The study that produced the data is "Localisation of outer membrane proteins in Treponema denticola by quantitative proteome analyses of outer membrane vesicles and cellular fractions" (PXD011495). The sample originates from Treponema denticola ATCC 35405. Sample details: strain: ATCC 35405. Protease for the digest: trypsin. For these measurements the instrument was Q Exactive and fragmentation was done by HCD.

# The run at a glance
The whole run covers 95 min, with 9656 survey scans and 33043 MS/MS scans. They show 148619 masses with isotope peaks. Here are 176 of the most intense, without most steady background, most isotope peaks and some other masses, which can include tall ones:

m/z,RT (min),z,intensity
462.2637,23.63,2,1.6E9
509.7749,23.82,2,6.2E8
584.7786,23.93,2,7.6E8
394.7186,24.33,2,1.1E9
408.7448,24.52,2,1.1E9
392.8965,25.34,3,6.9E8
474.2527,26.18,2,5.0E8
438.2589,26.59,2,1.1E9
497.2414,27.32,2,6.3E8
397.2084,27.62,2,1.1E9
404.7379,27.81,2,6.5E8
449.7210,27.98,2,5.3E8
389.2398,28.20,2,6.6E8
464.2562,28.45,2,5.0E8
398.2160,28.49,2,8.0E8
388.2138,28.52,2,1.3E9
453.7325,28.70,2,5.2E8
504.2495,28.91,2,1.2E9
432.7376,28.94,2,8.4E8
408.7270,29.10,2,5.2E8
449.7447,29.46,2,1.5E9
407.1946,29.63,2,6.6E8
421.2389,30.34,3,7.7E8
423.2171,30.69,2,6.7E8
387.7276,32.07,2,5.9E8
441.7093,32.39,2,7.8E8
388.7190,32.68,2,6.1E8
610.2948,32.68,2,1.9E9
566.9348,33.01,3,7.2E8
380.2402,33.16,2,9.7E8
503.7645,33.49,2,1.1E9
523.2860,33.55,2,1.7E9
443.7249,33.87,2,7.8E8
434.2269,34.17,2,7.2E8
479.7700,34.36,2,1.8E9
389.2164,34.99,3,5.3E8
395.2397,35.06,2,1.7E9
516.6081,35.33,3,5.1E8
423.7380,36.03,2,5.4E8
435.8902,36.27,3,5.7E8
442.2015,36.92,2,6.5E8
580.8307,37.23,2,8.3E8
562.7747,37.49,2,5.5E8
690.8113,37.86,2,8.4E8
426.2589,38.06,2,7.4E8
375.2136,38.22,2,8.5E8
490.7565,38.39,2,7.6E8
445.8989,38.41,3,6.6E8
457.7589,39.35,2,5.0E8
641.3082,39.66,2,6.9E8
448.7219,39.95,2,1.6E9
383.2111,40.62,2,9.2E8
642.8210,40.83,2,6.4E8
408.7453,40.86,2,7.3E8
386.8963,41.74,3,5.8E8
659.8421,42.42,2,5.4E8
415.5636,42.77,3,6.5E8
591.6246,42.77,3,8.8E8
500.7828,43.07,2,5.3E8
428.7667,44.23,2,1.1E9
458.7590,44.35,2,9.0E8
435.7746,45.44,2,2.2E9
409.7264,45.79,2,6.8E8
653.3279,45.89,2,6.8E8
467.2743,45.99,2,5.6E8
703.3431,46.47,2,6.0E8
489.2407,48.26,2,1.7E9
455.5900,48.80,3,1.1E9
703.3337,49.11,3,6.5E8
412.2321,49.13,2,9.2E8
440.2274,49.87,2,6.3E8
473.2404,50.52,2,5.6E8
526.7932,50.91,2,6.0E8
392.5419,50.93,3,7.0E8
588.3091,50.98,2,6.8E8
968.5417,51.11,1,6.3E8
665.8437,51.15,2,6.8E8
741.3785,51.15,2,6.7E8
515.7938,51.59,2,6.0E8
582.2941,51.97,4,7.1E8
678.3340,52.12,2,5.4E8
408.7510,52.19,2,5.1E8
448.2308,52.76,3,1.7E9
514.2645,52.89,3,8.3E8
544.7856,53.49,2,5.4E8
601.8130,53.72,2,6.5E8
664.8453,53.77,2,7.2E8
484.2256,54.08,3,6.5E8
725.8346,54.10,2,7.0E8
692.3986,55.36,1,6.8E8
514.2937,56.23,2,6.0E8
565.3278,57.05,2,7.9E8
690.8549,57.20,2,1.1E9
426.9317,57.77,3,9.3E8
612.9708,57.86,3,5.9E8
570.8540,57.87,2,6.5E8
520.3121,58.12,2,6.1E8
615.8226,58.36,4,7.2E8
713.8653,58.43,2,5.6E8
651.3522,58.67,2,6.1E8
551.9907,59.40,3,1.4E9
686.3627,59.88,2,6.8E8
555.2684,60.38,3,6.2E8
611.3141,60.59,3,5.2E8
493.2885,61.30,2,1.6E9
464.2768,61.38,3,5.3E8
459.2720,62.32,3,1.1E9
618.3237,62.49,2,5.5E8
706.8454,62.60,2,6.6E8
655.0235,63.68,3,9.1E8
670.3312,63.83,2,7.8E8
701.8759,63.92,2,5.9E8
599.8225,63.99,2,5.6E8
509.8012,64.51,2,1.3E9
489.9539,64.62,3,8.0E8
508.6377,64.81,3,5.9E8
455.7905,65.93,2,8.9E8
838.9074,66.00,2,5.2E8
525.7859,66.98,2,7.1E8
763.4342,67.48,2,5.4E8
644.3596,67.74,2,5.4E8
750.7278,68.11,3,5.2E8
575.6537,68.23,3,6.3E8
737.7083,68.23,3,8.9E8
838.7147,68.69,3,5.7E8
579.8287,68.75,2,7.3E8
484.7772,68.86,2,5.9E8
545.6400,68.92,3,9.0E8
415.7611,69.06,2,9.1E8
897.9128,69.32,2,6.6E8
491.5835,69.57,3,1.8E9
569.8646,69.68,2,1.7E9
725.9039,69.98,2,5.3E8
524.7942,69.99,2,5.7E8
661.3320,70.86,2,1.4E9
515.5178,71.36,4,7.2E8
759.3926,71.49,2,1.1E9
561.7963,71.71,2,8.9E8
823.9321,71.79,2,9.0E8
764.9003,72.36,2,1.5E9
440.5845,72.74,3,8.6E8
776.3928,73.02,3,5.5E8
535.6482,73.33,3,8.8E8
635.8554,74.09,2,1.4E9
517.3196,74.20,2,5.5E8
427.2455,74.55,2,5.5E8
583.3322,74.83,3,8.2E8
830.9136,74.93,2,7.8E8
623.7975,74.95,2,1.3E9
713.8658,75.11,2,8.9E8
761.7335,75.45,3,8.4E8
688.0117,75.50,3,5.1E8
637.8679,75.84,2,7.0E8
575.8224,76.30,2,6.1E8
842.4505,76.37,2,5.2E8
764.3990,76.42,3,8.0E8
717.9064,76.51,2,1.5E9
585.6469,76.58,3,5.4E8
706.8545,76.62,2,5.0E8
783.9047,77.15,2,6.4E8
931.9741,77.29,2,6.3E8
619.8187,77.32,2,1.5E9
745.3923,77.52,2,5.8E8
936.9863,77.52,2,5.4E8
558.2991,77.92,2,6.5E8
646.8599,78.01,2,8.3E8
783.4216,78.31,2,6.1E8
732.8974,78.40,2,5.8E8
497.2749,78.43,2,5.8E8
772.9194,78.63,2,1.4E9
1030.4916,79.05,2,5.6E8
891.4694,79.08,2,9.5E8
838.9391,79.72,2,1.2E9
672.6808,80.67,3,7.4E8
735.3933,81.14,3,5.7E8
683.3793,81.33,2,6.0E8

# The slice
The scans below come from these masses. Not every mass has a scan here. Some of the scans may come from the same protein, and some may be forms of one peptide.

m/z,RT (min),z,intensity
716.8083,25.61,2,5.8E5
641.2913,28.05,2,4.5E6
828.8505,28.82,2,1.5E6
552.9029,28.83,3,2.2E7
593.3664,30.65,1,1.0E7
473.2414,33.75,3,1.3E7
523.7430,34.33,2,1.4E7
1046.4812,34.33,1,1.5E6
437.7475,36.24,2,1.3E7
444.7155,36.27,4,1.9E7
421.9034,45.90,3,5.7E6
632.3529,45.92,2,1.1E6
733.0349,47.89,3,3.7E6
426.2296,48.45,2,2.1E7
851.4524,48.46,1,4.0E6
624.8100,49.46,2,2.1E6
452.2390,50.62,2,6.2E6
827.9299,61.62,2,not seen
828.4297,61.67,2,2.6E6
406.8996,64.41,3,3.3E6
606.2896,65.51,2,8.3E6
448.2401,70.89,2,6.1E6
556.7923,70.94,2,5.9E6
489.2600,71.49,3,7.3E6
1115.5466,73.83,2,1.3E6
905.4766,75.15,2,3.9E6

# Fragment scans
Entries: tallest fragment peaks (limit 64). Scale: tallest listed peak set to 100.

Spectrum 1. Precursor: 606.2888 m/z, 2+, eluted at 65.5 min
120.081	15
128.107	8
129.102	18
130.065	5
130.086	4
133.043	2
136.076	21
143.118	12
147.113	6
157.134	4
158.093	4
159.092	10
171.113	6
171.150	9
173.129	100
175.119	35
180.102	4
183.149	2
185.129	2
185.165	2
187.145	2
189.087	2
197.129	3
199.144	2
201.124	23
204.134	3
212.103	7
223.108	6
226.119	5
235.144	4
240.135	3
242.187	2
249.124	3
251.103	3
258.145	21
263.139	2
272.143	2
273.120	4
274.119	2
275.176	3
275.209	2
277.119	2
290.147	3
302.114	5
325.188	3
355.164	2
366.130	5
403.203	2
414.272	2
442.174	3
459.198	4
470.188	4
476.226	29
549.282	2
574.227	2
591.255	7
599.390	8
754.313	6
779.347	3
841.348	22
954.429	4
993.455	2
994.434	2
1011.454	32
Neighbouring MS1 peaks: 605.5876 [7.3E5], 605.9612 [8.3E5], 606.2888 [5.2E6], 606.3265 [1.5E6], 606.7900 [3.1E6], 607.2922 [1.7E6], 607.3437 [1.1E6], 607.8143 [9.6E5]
Candidate peptides:
- SIGLSYDWDR - almost certain
Assignments: 136.076 = immonium Y; 143.118 = int. IG-CO; 158.093 = y1-NH3; 159.092 = immonium W; 171.113 = int. IG; 173.129 = a2; 175.119 = y1; 201.124 = b2; 223.108 = int. SY-CO; 240.135 = b3-H2O; 251.103 = int. SY; 258.145 = b3; 273.120 = y2-NH3; 274.119 = int. DW-CO; 290.147 = y2; 302.114 = int. DW; 366.130 = int. SYD; 459.198 = y3-NH3; 476.226 = y3; 574.227 = y4-NH3; 591.255 = y4; 754.313 = y5; 841.348 = y6; 954.429 = y7; 994.434 = y8-NH3; 1011.454 = y8

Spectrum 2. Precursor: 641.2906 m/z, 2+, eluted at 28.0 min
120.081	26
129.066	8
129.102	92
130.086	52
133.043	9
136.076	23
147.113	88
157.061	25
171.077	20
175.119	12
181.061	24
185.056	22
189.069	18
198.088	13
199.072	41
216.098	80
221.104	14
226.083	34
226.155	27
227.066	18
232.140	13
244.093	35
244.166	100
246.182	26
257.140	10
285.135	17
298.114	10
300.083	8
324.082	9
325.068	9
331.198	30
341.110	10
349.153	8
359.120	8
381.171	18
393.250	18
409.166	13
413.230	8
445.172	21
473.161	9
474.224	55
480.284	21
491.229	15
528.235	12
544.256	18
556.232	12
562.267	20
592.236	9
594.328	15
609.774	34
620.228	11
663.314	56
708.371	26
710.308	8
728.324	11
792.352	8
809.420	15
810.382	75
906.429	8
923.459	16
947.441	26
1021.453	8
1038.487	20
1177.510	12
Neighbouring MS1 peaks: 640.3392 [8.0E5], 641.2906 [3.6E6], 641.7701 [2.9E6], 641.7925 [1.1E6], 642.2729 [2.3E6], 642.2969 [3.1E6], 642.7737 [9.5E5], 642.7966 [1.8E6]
Candidate peptides:
- NEDNTNNSFVK - almost certain
Assignments: 120.081 = immonium F; 129.102 = y1-H2O; 130.086 = y1-NH3; 147.113 = y1; 216.098 = a2; 226.083 = b2-H2O; 227.066 = b2-NH3; 244.093 = b2; 246.182 = y2; 341.110 = b3-H2O; 349.153 = int. NSF; 359.120 = b3; 393.250 = y3; 445.172 = a4; 473.161 = b4; 480.284 = y4; 594.328 = y5; 708.371 = y6; 809.420 = y7; 906.429 = y8-NH3; 923.459 = y8; 1021.453 = y9-NH3; 1038.487 = y9
Further peaks fit a co-eluting peptide: MGM[+15.9949]HFTAC[+57.0215]SPK, 2+, precursor 641.77. Ions: 189.069 = b2; 244.166 = y2; 331.198 = y3; 491.229 = y4; 562.267 = y5; 663.314 = y6; 810.382 = y7; 947.441 = y8

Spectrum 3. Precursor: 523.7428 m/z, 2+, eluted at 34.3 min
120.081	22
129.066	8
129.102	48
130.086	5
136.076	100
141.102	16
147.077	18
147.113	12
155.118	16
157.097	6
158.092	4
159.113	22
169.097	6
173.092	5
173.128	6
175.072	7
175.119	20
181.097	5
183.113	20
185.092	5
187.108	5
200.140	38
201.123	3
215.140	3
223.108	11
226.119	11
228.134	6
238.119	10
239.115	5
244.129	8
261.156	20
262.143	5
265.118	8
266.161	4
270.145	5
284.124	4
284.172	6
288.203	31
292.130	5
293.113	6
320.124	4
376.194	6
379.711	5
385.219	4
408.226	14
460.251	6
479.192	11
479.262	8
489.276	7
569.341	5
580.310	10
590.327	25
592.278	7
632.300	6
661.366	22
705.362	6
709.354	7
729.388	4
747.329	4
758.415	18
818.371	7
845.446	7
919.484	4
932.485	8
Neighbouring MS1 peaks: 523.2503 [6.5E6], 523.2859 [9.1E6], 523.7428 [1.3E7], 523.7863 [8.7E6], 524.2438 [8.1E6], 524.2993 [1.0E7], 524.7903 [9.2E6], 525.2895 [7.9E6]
Candidate peptides:
- SSYETAFNK - almost certain
Assignments: 120.081 = immonium F; 129.102 = y1-H2O; 130.086 = y1-NH3; 136.076 = immonium Y; 147.077 = a2; 147.113 = y1; 175.072 = b2; 244.129 = y2-NH3; 261.156 = y2; 320.124 = b3-H2O; 408.226 = y3; 479.262 = y4; 580.310 = y5; 709.354 = y6
Further peaks fit a co-eluting peptide: LSSPATLNSR, 2+, precursor 523.29. Ions: 175.119 = y1; 201.123 = b2; 376.194 = y3; 489.276 = y4; 590.327 = y5; 661.366 = y6; 758.415 = y7; 845.446 = y8; 932.485 = y9

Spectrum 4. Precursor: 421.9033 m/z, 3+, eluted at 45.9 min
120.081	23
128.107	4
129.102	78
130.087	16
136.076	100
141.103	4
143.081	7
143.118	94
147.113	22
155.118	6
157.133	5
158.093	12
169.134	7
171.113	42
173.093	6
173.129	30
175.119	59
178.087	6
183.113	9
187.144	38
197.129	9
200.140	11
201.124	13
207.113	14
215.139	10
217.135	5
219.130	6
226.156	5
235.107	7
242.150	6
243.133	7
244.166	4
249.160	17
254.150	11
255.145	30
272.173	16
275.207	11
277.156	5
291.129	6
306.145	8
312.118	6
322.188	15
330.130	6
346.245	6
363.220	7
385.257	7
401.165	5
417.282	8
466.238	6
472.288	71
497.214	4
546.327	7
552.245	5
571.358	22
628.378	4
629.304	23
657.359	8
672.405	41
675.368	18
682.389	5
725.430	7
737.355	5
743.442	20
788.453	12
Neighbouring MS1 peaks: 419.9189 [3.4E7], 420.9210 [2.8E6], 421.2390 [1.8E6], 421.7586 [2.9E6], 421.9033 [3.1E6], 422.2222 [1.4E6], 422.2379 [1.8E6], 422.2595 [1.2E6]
Candidate peptides:
- AVAAYIEEAAKK - almost certain
Assignments: 129.102 = y1-H2O; 130.087 = y1-NH3; 136.076 = immonium Y; 143.118 = a2; 147.113 = y1; 171.113 = b2; 242.150 = b3; 275.207 = y2; 306.145 = int. AAY; 312.118 = int. EEA-H2O; 330.130 = int. EEA; 346.245 = y3; 401.165 = int. EEAA; 417.282 = y4; 546.327 = y5; 657.359 = y6-H2O; 675.368 = y6; 788.453 = y7

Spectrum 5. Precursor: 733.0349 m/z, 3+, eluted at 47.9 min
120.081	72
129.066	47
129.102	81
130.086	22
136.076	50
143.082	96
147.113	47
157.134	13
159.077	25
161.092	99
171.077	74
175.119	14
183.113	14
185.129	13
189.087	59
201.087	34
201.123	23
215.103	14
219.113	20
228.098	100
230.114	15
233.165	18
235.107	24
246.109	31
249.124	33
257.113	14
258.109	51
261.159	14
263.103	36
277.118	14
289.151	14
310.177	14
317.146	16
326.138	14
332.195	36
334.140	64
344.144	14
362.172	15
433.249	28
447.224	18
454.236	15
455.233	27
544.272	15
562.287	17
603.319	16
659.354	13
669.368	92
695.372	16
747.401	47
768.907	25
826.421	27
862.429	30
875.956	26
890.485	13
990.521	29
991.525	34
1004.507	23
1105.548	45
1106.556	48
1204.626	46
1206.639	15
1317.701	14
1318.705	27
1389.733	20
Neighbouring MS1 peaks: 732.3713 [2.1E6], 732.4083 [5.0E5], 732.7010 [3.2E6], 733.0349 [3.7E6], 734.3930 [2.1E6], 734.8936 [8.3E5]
Candidate peptides:
- STGAEVDFALVDKDGKETGQK isolated at M+2 - almost certain
Assignments: 120.081 = immonium F; 129.066 = int. GA; 129.102 = y1-H2O; 130.086 = y1-NH3; 147.113 = y1; 157.134 = int. AL-CO; 159.077 = int. TG; 161.092 = a2; 171.077 = b2-H2O; 185.129 = int. AL; 189.087 = b2; 201.087 = int. AE; 215.103 = int. VD; 219.113 = int. FA; 228.098 = b3-H2O; 230.114 = int. TGA; 235.107 = int. DF-CO; 246.109 = b3; 258.109 = int. GAE; 263.103 = int. DF; 289.151 = a4; 317.146 = b4; 326.138 = int. EVD-H2O; 332.195 = y3; 334.140 = int. DFA; 344.144 = int. EVD; 362.172 = int. VDF; 447.224 = int. DFAL; 544.272 = y5-H2O; 562.287 = y5; 659.354 = y12^2+; 747.401 = y7; 862.429 = y8; 990.521 = y9; 991.525 = y9 isotope; 1105.548 = y10; 1106.556 = y10 isotope; 1204.626 = y11; 1317.701 = y12; 1318.705 = y12 isotope

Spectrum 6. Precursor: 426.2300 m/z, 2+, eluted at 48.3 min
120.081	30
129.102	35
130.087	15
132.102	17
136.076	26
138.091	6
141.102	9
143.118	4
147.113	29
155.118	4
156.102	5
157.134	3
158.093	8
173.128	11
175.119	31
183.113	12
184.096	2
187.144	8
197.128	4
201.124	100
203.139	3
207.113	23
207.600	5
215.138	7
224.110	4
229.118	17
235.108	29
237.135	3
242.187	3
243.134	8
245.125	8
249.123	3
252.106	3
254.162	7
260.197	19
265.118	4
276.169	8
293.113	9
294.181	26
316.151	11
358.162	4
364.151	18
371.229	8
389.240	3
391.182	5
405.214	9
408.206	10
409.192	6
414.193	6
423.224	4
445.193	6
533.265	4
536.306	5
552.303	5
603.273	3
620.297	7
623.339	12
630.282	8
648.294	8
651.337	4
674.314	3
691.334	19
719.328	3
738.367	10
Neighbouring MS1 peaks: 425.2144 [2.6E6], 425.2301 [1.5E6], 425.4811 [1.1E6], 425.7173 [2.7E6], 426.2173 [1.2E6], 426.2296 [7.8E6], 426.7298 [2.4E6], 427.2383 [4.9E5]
Candidate peptides:
- LSDLEFK - almost certain
Assignments: 120.081 = immonium F; 129.102 = y1-H2O; 130.087 = y1-NH3; 147.113 = y1; 173.128 = a2; 183.113 = b2-H2O; 201.124 = b2; 276.169 = y2-H2O; 294.181 = y2; 316.151 = b3; 358.162 = int. DLE; 405.214 = y3-H2O; 423.224 = y3; 445.193 = int. SDLE; 536.306 = y4; 651.337 = y5; 738.367 = y6

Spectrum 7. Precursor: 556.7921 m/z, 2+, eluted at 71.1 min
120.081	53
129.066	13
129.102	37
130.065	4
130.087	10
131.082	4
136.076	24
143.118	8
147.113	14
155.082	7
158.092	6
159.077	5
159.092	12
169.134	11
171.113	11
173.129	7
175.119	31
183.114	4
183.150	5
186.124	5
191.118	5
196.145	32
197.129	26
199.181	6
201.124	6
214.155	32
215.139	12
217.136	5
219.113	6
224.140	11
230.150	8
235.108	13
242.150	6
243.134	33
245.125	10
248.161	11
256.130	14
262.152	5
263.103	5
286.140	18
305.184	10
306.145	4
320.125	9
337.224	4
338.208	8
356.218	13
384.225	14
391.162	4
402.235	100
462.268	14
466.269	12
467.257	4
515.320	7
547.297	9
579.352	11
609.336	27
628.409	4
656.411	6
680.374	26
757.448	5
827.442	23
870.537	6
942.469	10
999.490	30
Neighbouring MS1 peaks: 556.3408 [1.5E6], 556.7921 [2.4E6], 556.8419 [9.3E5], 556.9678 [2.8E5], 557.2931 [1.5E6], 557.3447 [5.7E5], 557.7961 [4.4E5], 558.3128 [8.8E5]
Candidate peptides:
- IGDFAFSISR - almost certain
Assignments: 120.081 = immonium F; 143.118 = a2; 158.092 = y1-NH3; 171.113 = b2; 175.119 = y1; 245.125 = y2-NH3; 262.152 = y2; 286.140 = b3; 306.145 = int. AFS; 320.125 = int. GDF; 391.162 = int. GDFA; 462.268 = y4; 609.336 = y5; 680.374 = y6; 827.442 = y7; 942.469 = y8; 999.490 = y9
Further peaks fit a co-eluting peptide: QILELIPGTK, 2+, precursor 556.34. Ions: 147.113 = y1; 242.150 = b2; 248.161 = y2; 305.184 = y3; 402.235 = y4; 515.320 = y5; 757.448 = y7

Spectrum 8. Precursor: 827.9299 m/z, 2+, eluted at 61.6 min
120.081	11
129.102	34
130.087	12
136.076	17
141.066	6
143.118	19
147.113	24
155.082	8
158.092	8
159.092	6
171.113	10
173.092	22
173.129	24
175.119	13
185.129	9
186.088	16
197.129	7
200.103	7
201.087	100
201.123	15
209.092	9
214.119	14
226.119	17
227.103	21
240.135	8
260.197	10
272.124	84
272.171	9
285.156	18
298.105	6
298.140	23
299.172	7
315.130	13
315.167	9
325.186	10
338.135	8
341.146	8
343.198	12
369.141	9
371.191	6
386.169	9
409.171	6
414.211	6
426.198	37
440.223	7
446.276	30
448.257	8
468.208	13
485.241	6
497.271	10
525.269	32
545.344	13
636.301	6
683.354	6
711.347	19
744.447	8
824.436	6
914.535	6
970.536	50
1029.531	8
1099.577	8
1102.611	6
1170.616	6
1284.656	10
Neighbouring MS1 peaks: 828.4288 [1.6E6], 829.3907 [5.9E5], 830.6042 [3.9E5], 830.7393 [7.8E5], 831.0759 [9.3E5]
Candidate peptides:
- AEAVNAEPEAQVWIK - almost certain
Assignments: 129.102 = y1-H2O; 130.087 = y1-NH3; 143.118 = int. AV-CO; 147.113 = y1; 158.092 = int. NA-CO; 159.092 = immonium W; 171.113 = int. AV; 173.092 = a2; 186.088 = int. NA; 200.103 = int. AQ; 201.087 = b2; 209.092 = int. EP-H2O; 214.119 = int. VN; 227.103 = int. EP; 260.197 = y2; 272.124 = b3; 285.156 = int. AVN; 298.140 = int. AEP; 299.172 = int. AQV; 315.130 = int. NAE; 343.198 = a4; 371.191 = b4; 414.211 = int. QVW; 426.198 = int. PEAQ; 446.276 = y3; 468.208 = b5-NH3; 525.269 = int. PEAQV; 545.344 = y4; 711.347 = int. PEAQVW; 744.447 = y6; 970.536 = y8; 1099.577 = y9; 1170.616 = y10; 1284.656 = y11

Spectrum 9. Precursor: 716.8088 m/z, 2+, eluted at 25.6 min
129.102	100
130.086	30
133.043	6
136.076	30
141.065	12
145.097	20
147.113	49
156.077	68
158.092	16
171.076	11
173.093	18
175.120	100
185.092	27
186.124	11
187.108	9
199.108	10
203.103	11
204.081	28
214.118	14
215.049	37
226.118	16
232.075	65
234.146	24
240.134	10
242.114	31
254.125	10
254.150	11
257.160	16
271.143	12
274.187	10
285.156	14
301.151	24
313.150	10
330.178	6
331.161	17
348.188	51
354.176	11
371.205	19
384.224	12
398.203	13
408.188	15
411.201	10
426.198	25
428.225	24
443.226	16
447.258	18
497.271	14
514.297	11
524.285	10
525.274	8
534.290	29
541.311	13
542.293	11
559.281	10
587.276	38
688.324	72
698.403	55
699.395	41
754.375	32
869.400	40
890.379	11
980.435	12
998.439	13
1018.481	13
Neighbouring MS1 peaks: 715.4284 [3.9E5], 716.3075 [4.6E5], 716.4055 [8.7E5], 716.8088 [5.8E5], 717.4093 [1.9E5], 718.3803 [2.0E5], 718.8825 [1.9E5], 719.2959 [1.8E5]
Candidate peptides:
- AC[+57.0215]TTEDGYSVNSK isolated at M+1 - almost certain
Assignments: 129.102 = y1-H2O; 130.086 = y1-NH3; 133.043 = immonium C(cam); 136.076 = immonium Y; 147.113 = y1; 204.081 = a2; 232.075 = b2; 234.146 = y2; 301.151 = int. SVN; 330.178 = y3-H2O; 331.161 = y3-NH3; 348.188 = y3; 426.198 = y8-H2O^2+; 447.258 = y4; 534.290 = y5; 754.375 = y7; 869.400 = y8; 980.435 = y9-H2O; 998.439 = y9

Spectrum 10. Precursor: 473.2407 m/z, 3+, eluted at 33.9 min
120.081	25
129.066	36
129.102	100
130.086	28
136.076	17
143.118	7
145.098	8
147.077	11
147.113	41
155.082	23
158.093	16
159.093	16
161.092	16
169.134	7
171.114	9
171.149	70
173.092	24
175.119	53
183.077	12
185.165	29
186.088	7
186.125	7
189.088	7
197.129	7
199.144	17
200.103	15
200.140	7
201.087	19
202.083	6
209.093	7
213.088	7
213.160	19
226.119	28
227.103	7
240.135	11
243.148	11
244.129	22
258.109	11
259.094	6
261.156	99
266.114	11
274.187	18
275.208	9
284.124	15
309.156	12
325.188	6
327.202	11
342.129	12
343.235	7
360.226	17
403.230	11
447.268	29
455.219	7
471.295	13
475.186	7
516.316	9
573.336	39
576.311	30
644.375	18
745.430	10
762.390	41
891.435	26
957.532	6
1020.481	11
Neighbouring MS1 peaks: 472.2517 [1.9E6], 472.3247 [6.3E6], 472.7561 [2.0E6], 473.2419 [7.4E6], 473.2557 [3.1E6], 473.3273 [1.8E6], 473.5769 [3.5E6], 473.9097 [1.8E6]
Candidate peptides:
- VVAGAEEWESGKR - almost certain
Assignments: 158.093 = y1-NH3; 159.093 = immonium W; 171.149 = a2; 175.119 = y1; 199.144 = b2; 200.103 = int. AGA; 258.109 = int. GAE; 327.202 = b4; 447.268 = y4; 576.311 = y5; 762.390 = y6; 891.435 = y7; 1020.481 = y8

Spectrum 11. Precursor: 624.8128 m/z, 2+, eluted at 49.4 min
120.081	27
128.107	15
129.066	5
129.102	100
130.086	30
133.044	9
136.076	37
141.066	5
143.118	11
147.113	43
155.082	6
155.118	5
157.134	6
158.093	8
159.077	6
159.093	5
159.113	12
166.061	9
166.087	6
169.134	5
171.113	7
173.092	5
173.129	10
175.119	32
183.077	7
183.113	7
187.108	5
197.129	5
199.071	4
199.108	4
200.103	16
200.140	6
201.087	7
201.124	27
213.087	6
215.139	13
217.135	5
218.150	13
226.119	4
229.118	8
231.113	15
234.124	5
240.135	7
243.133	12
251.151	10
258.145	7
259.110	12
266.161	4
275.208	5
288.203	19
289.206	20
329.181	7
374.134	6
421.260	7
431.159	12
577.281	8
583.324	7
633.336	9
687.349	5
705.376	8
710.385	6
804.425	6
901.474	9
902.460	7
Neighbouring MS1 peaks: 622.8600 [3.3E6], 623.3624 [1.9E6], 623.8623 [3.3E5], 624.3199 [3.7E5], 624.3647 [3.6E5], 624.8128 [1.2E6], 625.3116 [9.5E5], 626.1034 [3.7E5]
Candidate peptides:
- [-17.0265]-QFDGLKTEEAK - more likely than not
Assignments: 120.081 = immonium F; 129.102 = y1-H2O; 130.086 = y1-NH3; 147.113 = y1; 200.140 = y2-H2O; 201.124 = y2-NH3; 218.150 = y2; 231.113 = a2; 259.110 = b2; 329.181 = y3-H2O; 374.134 = b3; 431.159 = b4; 577.281 = y5; 705.376 = y6

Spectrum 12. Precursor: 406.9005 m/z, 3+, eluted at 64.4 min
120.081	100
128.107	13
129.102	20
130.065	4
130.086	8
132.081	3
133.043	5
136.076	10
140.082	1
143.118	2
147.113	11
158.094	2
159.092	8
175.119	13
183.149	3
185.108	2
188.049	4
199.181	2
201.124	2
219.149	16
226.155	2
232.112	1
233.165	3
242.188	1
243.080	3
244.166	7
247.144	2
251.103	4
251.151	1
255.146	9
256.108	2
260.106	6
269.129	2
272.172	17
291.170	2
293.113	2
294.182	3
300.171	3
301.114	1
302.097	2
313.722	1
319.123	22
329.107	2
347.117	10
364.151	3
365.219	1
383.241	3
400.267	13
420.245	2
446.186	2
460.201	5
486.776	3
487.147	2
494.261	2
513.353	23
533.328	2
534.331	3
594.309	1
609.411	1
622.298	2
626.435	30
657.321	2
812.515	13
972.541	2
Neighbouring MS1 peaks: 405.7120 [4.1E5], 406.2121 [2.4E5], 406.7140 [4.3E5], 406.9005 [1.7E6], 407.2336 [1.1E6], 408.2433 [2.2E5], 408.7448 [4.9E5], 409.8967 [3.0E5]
Candidate peptides:
- FVC[+57.0215]WLIKPR - almost certain
Assignments: 120.081 = immonium F; 133.043 = immonium C(cam); 158.094 = y1-NH3; 159.092 = immonium W; 175.119 = y1; 219.149 = a2; 226.155 = int. KP; 232.112 = int. VC[+57.0215]-CO; 242.188 = int. IK; 247.144 = b2; 255.146 = y2-NH3; 260.106 = int. VC[+57.0215]; 272.172 = y2; 300.171 = int. WL; 313.722 = y5^2+; 319.123 = int. C[+57.0215]W-CO; 347.117 = int. C[+57.0215]W; 383.241 = y3-NH3; 400.267 = y3; 446.186 = int. VC[+57.0215]W; 460.201 = int. C[+57.0215]WL; 486.776 = y7^2+; 513.353 = y4; 609.411 = y5-NH3; 626.435 = y5; 812.515 = y6; 972.541 = y7

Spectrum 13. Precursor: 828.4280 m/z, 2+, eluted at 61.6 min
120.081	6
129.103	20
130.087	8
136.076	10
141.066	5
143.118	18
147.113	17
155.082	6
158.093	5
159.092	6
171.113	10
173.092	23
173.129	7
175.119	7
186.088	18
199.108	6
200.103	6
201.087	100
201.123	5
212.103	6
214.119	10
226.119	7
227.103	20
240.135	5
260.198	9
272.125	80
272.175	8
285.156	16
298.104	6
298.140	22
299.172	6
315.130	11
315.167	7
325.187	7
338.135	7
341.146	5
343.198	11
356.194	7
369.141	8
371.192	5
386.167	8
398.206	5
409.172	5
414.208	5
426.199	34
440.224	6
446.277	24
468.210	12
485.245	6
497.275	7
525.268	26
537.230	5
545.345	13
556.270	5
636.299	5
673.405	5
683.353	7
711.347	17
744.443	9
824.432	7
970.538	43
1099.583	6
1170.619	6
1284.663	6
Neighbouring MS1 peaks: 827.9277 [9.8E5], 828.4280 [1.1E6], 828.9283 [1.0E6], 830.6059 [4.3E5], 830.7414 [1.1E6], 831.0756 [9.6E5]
Candidate peptides:
- AEAVNAEPEAQVWIK isolated at M+1 - almost certain
Assignments: 129.103 = y1-H2O; 130.087 = y1-NH3; 143.118 = int. AV-CO; 147.113 = y1; 158.093 = int. NA-CO; 159.092 = immonium W; 171.113 = int. AV; 173.092 = a2; 186.088 = int. NA; 199.108 = int. EP-CO; 200.103 = int. AQ; 201.087 = b2; 214.119 = int. VN; 227.103 = int. EP; 260.198 = y2; 272.125 = b3; 285.156 = int. AVN; 298.140 = int. AEP; 299.172 = int. AQV; 315.130 = int. NAE; 343.198 = a4; 356.194 = int. AVNA; 371.192 = b4; 426.199 = int. PEAQ; 446.277 = y3; 468.210 = b5-NH3; 525.268 = int. PEAQV; 545.345 = y4; 556.270 = b6; 673.405 = y5; 711.347 = int. PEAQVW; 744.443 = y6; 970.538 = y8; 1099.583 = y9; 1170.619 = y10; 1284.663 = y11

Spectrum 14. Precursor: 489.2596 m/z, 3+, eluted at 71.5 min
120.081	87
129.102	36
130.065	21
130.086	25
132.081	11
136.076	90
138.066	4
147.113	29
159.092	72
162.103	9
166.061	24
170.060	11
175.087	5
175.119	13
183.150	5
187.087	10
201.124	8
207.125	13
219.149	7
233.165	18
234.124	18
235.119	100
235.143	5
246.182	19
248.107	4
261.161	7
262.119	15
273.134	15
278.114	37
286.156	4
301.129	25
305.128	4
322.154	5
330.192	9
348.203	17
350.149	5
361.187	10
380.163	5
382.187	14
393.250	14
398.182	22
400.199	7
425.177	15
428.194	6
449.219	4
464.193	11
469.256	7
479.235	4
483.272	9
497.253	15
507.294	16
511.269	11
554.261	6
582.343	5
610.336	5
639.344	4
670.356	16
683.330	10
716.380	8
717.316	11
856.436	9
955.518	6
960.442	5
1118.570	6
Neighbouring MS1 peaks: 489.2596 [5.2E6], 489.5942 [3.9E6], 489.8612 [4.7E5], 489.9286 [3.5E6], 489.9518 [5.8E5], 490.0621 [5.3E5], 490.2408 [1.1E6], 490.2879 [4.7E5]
Candidate peptides:
- IPHYVWYNFVK - almost certain
Assignments: 120.081 = immonium F; 129.102 = y1-H2O; 130.086 = y1-NH3; 136.076 = immonium Y; 147.113 = y1; 159.092 = immonium W; 183.150 = a2; 207.125 = int. PH-CO; 234.124 = int. NF-CO; 235.119 = int. PH; 246.182 = y2; 262.119 = int. NF; 273.134 = int. HY-CO; 278.114 = int. YN; 286.156 = int. VW; 301.129 = int. HY; 322.154 = int. WY-CO; 330.192 = b3-H2O; 348.203 = b3; 350.149 = int. WY; 361.187 = int. NFV; 393.250 = y3; 398.182 = int. PHY; 400.199 = int. HYV; 449.219 = int. YVW; 464.193 = int. WYN; 483.272 = a4; 497.253 = int. PHYV; 507.294 = y4; 511.269 = b4; 582.343 = a5; 610.336 = b5; 670.356 = y5; 683.330 = int. PHYVW; 856.436 = y6; 1118.570 = y8

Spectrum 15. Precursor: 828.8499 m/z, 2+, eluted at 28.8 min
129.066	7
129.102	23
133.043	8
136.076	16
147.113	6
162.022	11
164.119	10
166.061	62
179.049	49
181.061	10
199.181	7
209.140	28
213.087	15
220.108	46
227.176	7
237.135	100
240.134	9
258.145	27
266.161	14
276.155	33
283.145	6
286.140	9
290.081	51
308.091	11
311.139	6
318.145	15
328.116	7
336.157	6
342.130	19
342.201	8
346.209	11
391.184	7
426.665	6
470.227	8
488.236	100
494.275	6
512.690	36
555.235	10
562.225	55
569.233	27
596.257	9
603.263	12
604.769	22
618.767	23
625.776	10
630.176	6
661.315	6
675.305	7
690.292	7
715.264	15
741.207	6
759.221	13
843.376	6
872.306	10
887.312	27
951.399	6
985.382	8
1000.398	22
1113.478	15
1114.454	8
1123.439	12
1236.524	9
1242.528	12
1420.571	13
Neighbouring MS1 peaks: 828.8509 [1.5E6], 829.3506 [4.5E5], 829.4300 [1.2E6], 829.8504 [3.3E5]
Candidate peptides:
- VHKEC[+57.0215]C[+57.0215]HGDLLEC[+57.0215] - almost certain
Assignments: 133.043 = immonium C(cam); 179.049 = y1; 209.140 = a2; 237.135 = b2; 286.140 = int. GDL; 290.081 = y2-H2O; 308.091 = y2; 342.201 = int. DLL; 494.275 = b4; 555.235 = int. HKEC[+57.0215]; 562.225 = b9^2+; 618.767 = b10^2+; 675.305 = b11^2+; 843.376 = y7; 951.399 = b7; 985.382 = y8-H2O; 1123.439 = b9; 1236.524 = b10; 1420.571 = y11

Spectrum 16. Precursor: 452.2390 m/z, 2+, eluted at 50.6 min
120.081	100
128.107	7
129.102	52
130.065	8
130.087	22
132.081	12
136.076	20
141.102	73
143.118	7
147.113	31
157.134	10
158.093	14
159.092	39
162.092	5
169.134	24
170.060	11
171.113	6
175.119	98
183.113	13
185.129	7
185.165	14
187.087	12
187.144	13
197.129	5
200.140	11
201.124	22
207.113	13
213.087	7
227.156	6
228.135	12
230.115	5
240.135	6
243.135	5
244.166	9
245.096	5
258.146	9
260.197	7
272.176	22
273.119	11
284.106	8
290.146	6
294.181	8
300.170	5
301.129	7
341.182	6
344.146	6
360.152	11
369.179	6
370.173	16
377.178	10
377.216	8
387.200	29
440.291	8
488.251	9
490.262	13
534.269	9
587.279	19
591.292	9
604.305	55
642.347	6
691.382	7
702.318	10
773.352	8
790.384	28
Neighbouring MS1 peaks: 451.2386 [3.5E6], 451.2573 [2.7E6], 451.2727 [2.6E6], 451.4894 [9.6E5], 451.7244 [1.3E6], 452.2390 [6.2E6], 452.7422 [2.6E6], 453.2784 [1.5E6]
Candidate peptides:
- IWNLSDR - almost certain
Assignments: 158.093 = y1-NH3; 159.092 = immonium W; 175.119 = y1; 272.176 = a2; 273.119 = y2-NH3; 290.146 = y2; 300.170 = b2; 360.152 = y3-NH3; 377.178 = y3; 490.262 = y4; 587.279 = y5-NH3; 604.305 = y5; 773.352 = y6-NH3; 790.384 = y6

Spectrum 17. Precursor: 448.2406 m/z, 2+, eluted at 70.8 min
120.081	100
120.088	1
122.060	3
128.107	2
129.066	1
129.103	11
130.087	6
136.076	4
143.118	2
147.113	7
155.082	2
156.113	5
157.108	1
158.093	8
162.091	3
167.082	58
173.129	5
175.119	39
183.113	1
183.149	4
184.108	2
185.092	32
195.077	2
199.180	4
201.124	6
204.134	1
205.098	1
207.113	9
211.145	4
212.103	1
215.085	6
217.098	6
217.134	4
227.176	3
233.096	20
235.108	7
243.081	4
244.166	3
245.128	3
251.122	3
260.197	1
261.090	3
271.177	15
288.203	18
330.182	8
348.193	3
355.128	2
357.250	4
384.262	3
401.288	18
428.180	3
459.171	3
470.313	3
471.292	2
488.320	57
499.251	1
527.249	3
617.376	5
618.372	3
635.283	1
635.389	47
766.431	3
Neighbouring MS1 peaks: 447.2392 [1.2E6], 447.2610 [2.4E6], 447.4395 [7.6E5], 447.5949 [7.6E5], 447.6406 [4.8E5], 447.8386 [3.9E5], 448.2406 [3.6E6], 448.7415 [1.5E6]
Candidate peptides:
- EMFSLLR - almost certain
Assignments: 120.081 = immonium F; 157.108 = y1-H2O; 158.093 = y1-NH3; 173.129 = int. SL-CO; 175.119 = y1; 183.113 = int. SL-H2O; 199.180 = int. LL-CO; 201.124 = int. SL; 207.113 = int. FS-CO; 217.098 = int. FS-H2O; 227.176 = int. LL; 233.096 = a2; 235.108 = int. FS; 243.081 = b2-H2O; 261.090 = b2; 271.177 = y2-NH3; 288.203 = y2; 330.182 = int. FSL-H2O; 348.193 = int. FSL; 384.262 = y3-NH3; 401.288 = y3; 470.313 = y4-H2O; 471.292 = y4-NH3; 488.320 = y4; 617.376 = y5-H2O; 635.389 = y5; 766.431 = y6

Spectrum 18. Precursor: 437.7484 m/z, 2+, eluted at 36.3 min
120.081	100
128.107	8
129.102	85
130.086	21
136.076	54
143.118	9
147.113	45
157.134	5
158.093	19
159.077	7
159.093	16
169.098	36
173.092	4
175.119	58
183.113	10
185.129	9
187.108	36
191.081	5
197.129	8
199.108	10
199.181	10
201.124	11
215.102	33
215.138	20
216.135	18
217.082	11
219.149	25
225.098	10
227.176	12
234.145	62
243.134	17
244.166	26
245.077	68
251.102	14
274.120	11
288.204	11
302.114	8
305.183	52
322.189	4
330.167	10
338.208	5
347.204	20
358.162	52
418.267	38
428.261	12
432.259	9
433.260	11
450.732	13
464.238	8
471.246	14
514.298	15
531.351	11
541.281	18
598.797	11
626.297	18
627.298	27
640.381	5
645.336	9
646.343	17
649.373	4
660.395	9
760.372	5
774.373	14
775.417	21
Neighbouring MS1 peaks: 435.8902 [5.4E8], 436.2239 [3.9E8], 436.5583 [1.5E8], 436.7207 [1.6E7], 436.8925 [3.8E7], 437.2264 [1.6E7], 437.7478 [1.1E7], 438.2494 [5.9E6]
Candidate peptides:
- VDEILASK - almost certain
Assignments: 129.102 = y1-H2O; 130.086 = y1-NH3; 147.113 = y1; 187.108 = a2; 201.124 = y4-NH3^2+; 215.102 = b2; 216.135 = y2-H2O; 234.145 = y2; 305.183 = y3; 322.189 = y6-NH3^2+; 358.162 = int. DEI; 418.267 = y4; 471.246 = int. DEIL; 531.351 = y5; 660.395 = y6; 775.417 = y7

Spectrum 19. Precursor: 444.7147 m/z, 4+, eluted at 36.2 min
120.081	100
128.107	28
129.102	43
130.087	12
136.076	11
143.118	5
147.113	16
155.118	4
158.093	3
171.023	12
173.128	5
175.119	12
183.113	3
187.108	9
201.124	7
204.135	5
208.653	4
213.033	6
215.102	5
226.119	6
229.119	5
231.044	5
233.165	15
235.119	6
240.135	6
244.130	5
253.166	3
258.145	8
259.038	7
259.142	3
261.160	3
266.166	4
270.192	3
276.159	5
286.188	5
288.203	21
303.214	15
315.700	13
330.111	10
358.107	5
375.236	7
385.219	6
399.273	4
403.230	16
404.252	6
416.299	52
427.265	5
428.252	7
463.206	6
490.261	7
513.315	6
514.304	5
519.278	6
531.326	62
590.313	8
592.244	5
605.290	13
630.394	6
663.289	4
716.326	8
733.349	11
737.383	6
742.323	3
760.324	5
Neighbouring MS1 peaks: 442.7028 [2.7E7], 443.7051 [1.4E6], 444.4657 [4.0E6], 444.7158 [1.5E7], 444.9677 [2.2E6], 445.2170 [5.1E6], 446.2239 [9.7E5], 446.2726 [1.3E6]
Candidate peptides:
- FIDPHNNEAFADKEK isolated at M+1 - more likely than not
- FIDPHNN[+0.9840]EAFADKEK - less likely
- FIDPHN[+0.9840]NEAFADKEK - less likely
Deamidation and a 13C precursor both add about 1 Da.
Assignments, taking the likeliest candidate: 120.081 = immonium F; 129.102 = y1-H2O; 130.087 = y1-NH3; 147.113 = y1; 233.165 = a2; 258.145 = y2-H2O; 261.160 = b2; 276.159 = y2; 404.252 = y3; 463.206 = int. PHNN; 519.278 = y4; 590.313 = y5; 592.244 = int. PHNNE; 663.289 = int. PHNNEA; 737.383 = y6

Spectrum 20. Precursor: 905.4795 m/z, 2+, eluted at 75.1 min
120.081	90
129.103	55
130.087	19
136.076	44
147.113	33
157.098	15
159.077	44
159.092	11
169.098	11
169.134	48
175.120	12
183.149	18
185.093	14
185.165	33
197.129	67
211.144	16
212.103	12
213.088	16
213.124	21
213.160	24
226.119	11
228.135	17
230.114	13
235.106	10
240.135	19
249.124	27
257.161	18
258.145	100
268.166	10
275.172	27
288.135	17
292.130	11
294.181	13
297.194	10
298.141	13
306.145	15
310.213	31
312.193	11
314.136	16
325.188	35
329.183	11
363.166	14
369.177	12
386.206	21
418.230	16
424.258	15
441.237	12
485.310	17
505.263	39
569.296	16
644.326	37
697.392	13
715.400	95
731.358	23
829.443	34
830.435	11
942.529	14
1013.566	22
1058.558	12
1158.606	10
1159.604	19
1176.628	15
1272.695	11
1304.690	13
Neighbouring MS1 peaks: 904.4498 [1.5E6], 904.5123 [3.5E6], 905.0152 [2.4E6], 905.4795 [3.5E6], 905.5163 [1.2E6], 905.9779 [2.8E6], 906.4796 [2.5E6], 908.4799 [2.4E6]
Candidate peptides:
- TGVFTGAYAINPLTEQK - highly likely
Assignments: 120.081 = immonium F; 129.103 = y1-H2O; 130.087 = y1-NH3; 136.076 = immonium Y; 147.113 = y1; 159.077 = b2; 183.149 = int. PL-CO; 211.144 = int. PL; 212.103 = int. NP; 230.114 = int. TGA; 235.106 = int. AY; 240.135 = b3-H2O; 249.124 = int. FT; 257.161 = y2-H2O; 258.145 = b3; 275.172 = y2; 288.135 = int. FTG-H2O; 292.130 = int. GAY; 294.181 = int. PLT-H2O; 306.145 = int. FTG; 312.193 = int. PLT; 363.166 = int. GAYA; 386.206 = y3-H2O; 441.237 = int. PLTE; 505.263 = y4; 569.296 = int. PLTEQ; 697.392 = y6-H2O; 715.400 = y6; 829.443 = y7; 942.529 = y8; 1013.566 = y9; 1159.604 = y10-NH3; 1176.628 = y10; 1304.690 = y12
Further peaks fit a co-eluting peptide: VGAPVILTGGIVSPEAAEK, 2+, precursor 904.52. Ions: 157.098 = b2; 228.135 = b3; 325.188 = b4; 418.230 = y4; 424.258 = b5; 644.326 = y6; 731.358 = y7; 1158.606 = y12

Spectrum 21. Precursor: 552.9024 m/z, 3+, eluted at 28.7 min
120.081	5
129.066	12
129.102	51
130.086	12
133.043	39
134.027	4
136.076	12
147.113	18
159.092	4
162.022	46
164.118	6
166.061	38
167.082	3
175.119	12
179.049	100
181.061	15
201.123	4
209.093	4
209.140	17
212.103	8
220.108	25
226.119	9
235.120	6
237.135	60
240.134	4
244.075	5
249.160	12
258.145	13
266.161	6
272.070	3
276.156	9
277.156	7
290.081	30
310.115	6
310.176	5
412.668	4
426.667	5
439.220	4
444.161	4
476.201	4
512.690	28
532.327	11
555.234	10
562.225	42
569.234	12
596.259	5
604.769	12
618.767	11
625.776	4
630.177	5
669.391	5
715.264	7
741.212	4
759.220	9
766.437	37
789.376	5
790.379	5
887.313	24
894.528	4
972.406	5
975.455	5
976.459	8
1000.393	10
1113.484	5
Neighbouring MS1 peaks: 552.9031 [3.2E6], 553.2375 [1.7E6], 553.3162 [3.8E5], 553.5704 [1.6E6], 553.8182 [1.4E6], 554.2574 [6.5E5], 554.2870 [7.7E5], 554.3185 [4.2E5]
Same neutral mass as scan 15, in a different charge state and at about the same time. Recurring here: that scan's b2, b9^2+, b10^2+ and y1.
Candidate peptides:
- VHKEC[+57.0215]C[+57.0215]HGDLLEC[+57.0215] - highly likely
Assignments: 133.043 = immonium C(cam); 179.049 = y1; 209.140 = a2; 237.135 = b2; 290.081 = y2-H2O; 310.115 = int. HGD; 476.201 = b7^2+; 555.234 = int. HKEC[+57.0215]; 562.225 = b9^2+; 618.767 = b10^2+

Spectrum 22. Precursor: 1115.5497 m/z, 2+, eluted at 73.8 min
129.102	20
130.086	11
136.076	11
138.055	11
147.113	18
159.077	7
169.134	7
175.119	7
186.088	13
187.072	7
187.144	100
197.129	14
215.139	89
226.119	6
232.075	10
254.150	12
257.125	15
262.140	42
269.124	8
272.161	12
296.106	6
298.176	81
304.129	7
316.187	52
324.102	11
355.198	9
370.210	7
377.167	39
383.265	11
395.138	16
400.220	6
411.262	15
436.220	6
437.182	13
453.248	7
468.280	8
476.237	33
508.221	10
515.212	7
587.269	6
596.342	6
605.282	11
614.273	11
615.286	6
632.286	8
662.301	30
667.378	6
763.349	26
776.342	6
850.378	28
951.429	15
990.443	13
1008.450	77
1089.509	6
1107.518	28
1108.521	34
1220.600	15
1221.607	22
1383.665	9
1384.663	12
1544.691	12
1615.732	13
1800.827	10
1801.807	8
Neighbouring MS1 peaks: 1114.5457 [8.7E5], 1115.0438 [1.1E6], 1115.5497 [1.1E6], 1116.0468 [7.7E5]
Candidate peptides:
- TLTIGQAC[+57.0215]YLVGTSTGEVDDK isolated at M+2 - almost certain
Assignments: 129.102 = y1-H2O; 130.086 = y1-NH3; 136.076 = immonium Y; 147.113 = y1; 159.077 = int. GT; 186.088 = int. GQ; 187.072 = int. GE; 187.144 = a2; 197.129 = b2-H2O; 215.139 = b2; 232.075 = int. AC[+57.0215]; 254.150 = int. TIG-H2O; 257.125 = int. GQA; 262.140 = y2; 272.161 = int. TIG; 296.106 = int. C[+57.0215]Y-CO; 298.176 = b3-H2O; 316.187 = b3; 324.102 = int. C[+57.0215]Y; 370.210 = int. IGQA; 377.167 = y3; 395.138 = int. AC[+57.0215]Y; 400.220 = int. TIGQ; 411.262 = b4-H2O; 468.280 = b5-H2O; 476.237 = y4; 508.221 = int. AC[+57.0215]YL; 587.269 = y5-H2O; 596.342 = b6-H2O; 605.282 = y5; 662.301 = y6; 667.378 = b7-H2O; 763.349 = y7; 850.378 = y8; 951.429 = y9; 990.443 = y10-H2O; 1008.450 = y10; 1089.509 = y11-H2O; 1107.518 = y11; 1108.521 = y11 isotope; 1220.600 = y12; 1221.607 = y12 isotope; 1383.665 = y13; 1384.663 = y13 isotope

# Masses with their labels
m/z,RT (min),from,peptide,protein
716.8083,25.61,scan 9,AC[+57.0215]TTEDGYSVNSK isolated at M+1,leuS
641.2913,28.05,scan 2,NEDNTNNSFVK,DUF2339 domain-containing protein (Q73NF9)
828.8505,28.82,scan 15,VHKEC[+57.0215]C[+57.0215]HGDLLEC[+57.0215],-
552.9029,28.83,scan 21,VHKEC[+57.0215]C[+57.0215]HGDLLEC[+57.0215],-
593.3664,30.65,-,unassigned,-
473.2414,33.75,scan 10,VVAGAEEWESGKR,leuS
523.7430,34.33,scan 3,SSYETAFNK,Uncharacterized protein (Q73N28)
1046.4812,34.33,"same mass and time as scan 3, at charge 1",SSYETAFNK,Uncharacterized protein (Q73N28)
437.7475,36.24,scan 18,VDEILASK,Uncharacterized protein (Q73N28)
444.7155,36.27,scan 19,FIDPHNNEAFADKEK isolated at M+1 (uncertain),leuS
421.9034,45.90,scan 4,AVAAYIEEAAKK,leuS
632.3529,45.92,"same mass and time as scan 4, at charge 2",AVAAYIEEAAKK,leuS
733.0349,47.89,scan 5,STGAEVDFALVDKDGKETGQK isolated at M+2,leuS
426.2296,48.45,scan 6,LSDLEFK,DUF2339 domain-containing protein (Q73NF9)
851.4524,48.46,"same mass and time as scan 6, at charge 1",LSDLEFK,DUF2339 domain-containing protein (Q73NF9)
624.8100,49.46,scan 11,[-17.0265]-QFDGLKTEEAK (uncertain),"leuS, if the peptide is right"
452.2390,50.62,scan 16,IWNLSDR,leuS
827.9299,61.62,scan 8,AEAVNAEPEAQVWIK,DUF2339 domain-containing protein (Q73NF9)
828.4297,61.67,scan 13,AEAVNAEPEAQVWIK isolated at M+1,DUF2339 domain-containing protein (Q73NF9)
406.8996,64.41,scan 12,FVC[+57.0215]WLIKPR,Na/Pi cotransporter family protein (Q73LA1)
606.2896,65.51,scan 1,SIGLSYDWDR,leuS
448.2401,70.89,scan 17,EMFSLLR,Na/Pi cotransporter family protein (Q73LA1)
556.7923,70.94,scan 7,IGDFAFSISR,Na/Pi cotransporter family protein (Q73LA1)
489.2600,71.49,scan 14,IPHYVWYNFVK,leuS
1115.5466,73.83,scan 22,TLTIGQAC[+57.0215]YLVGTSTGEVDDK isolated at M+2,Uncharacterized protein (Q73N28)
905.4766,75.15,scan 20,TGVFTGAYAINPLTEQK,leuS

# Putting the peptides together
- Scans 1, 4, 5, 9, 10, 14, 16, 19 and 20: 9 peptides of Leucine--tRNA ligase (leuS, Q73K81). These scans cover residues 116-125, 228-248, 285-296, 309-325, 367-379, 387-399, 522-536, 683-689 and 747-757 of its 858 residues. Scan 11 may belong here too.
- Scans 2, 6, 8 and 13: 3 peptides of DUF2339 domain-containing protein (TDE_1194, Q73NF9). These scans cover residues 40-46, 67-81 and 88-98 of its 856 residues.
- Scans 3, 18 and 22: 3 peptides of Uncharacterized protein (TDE_1328, Q73N28). These scans cover residues 25-62 of its 146 residues.
- Scans 7, 12 and 17: 3 peptides of Na/Pi cotransporter family protein (TDE_1964, Q73LA1). These scans cover residues 311-319, 360-366 and 534-543 of its 549 residues.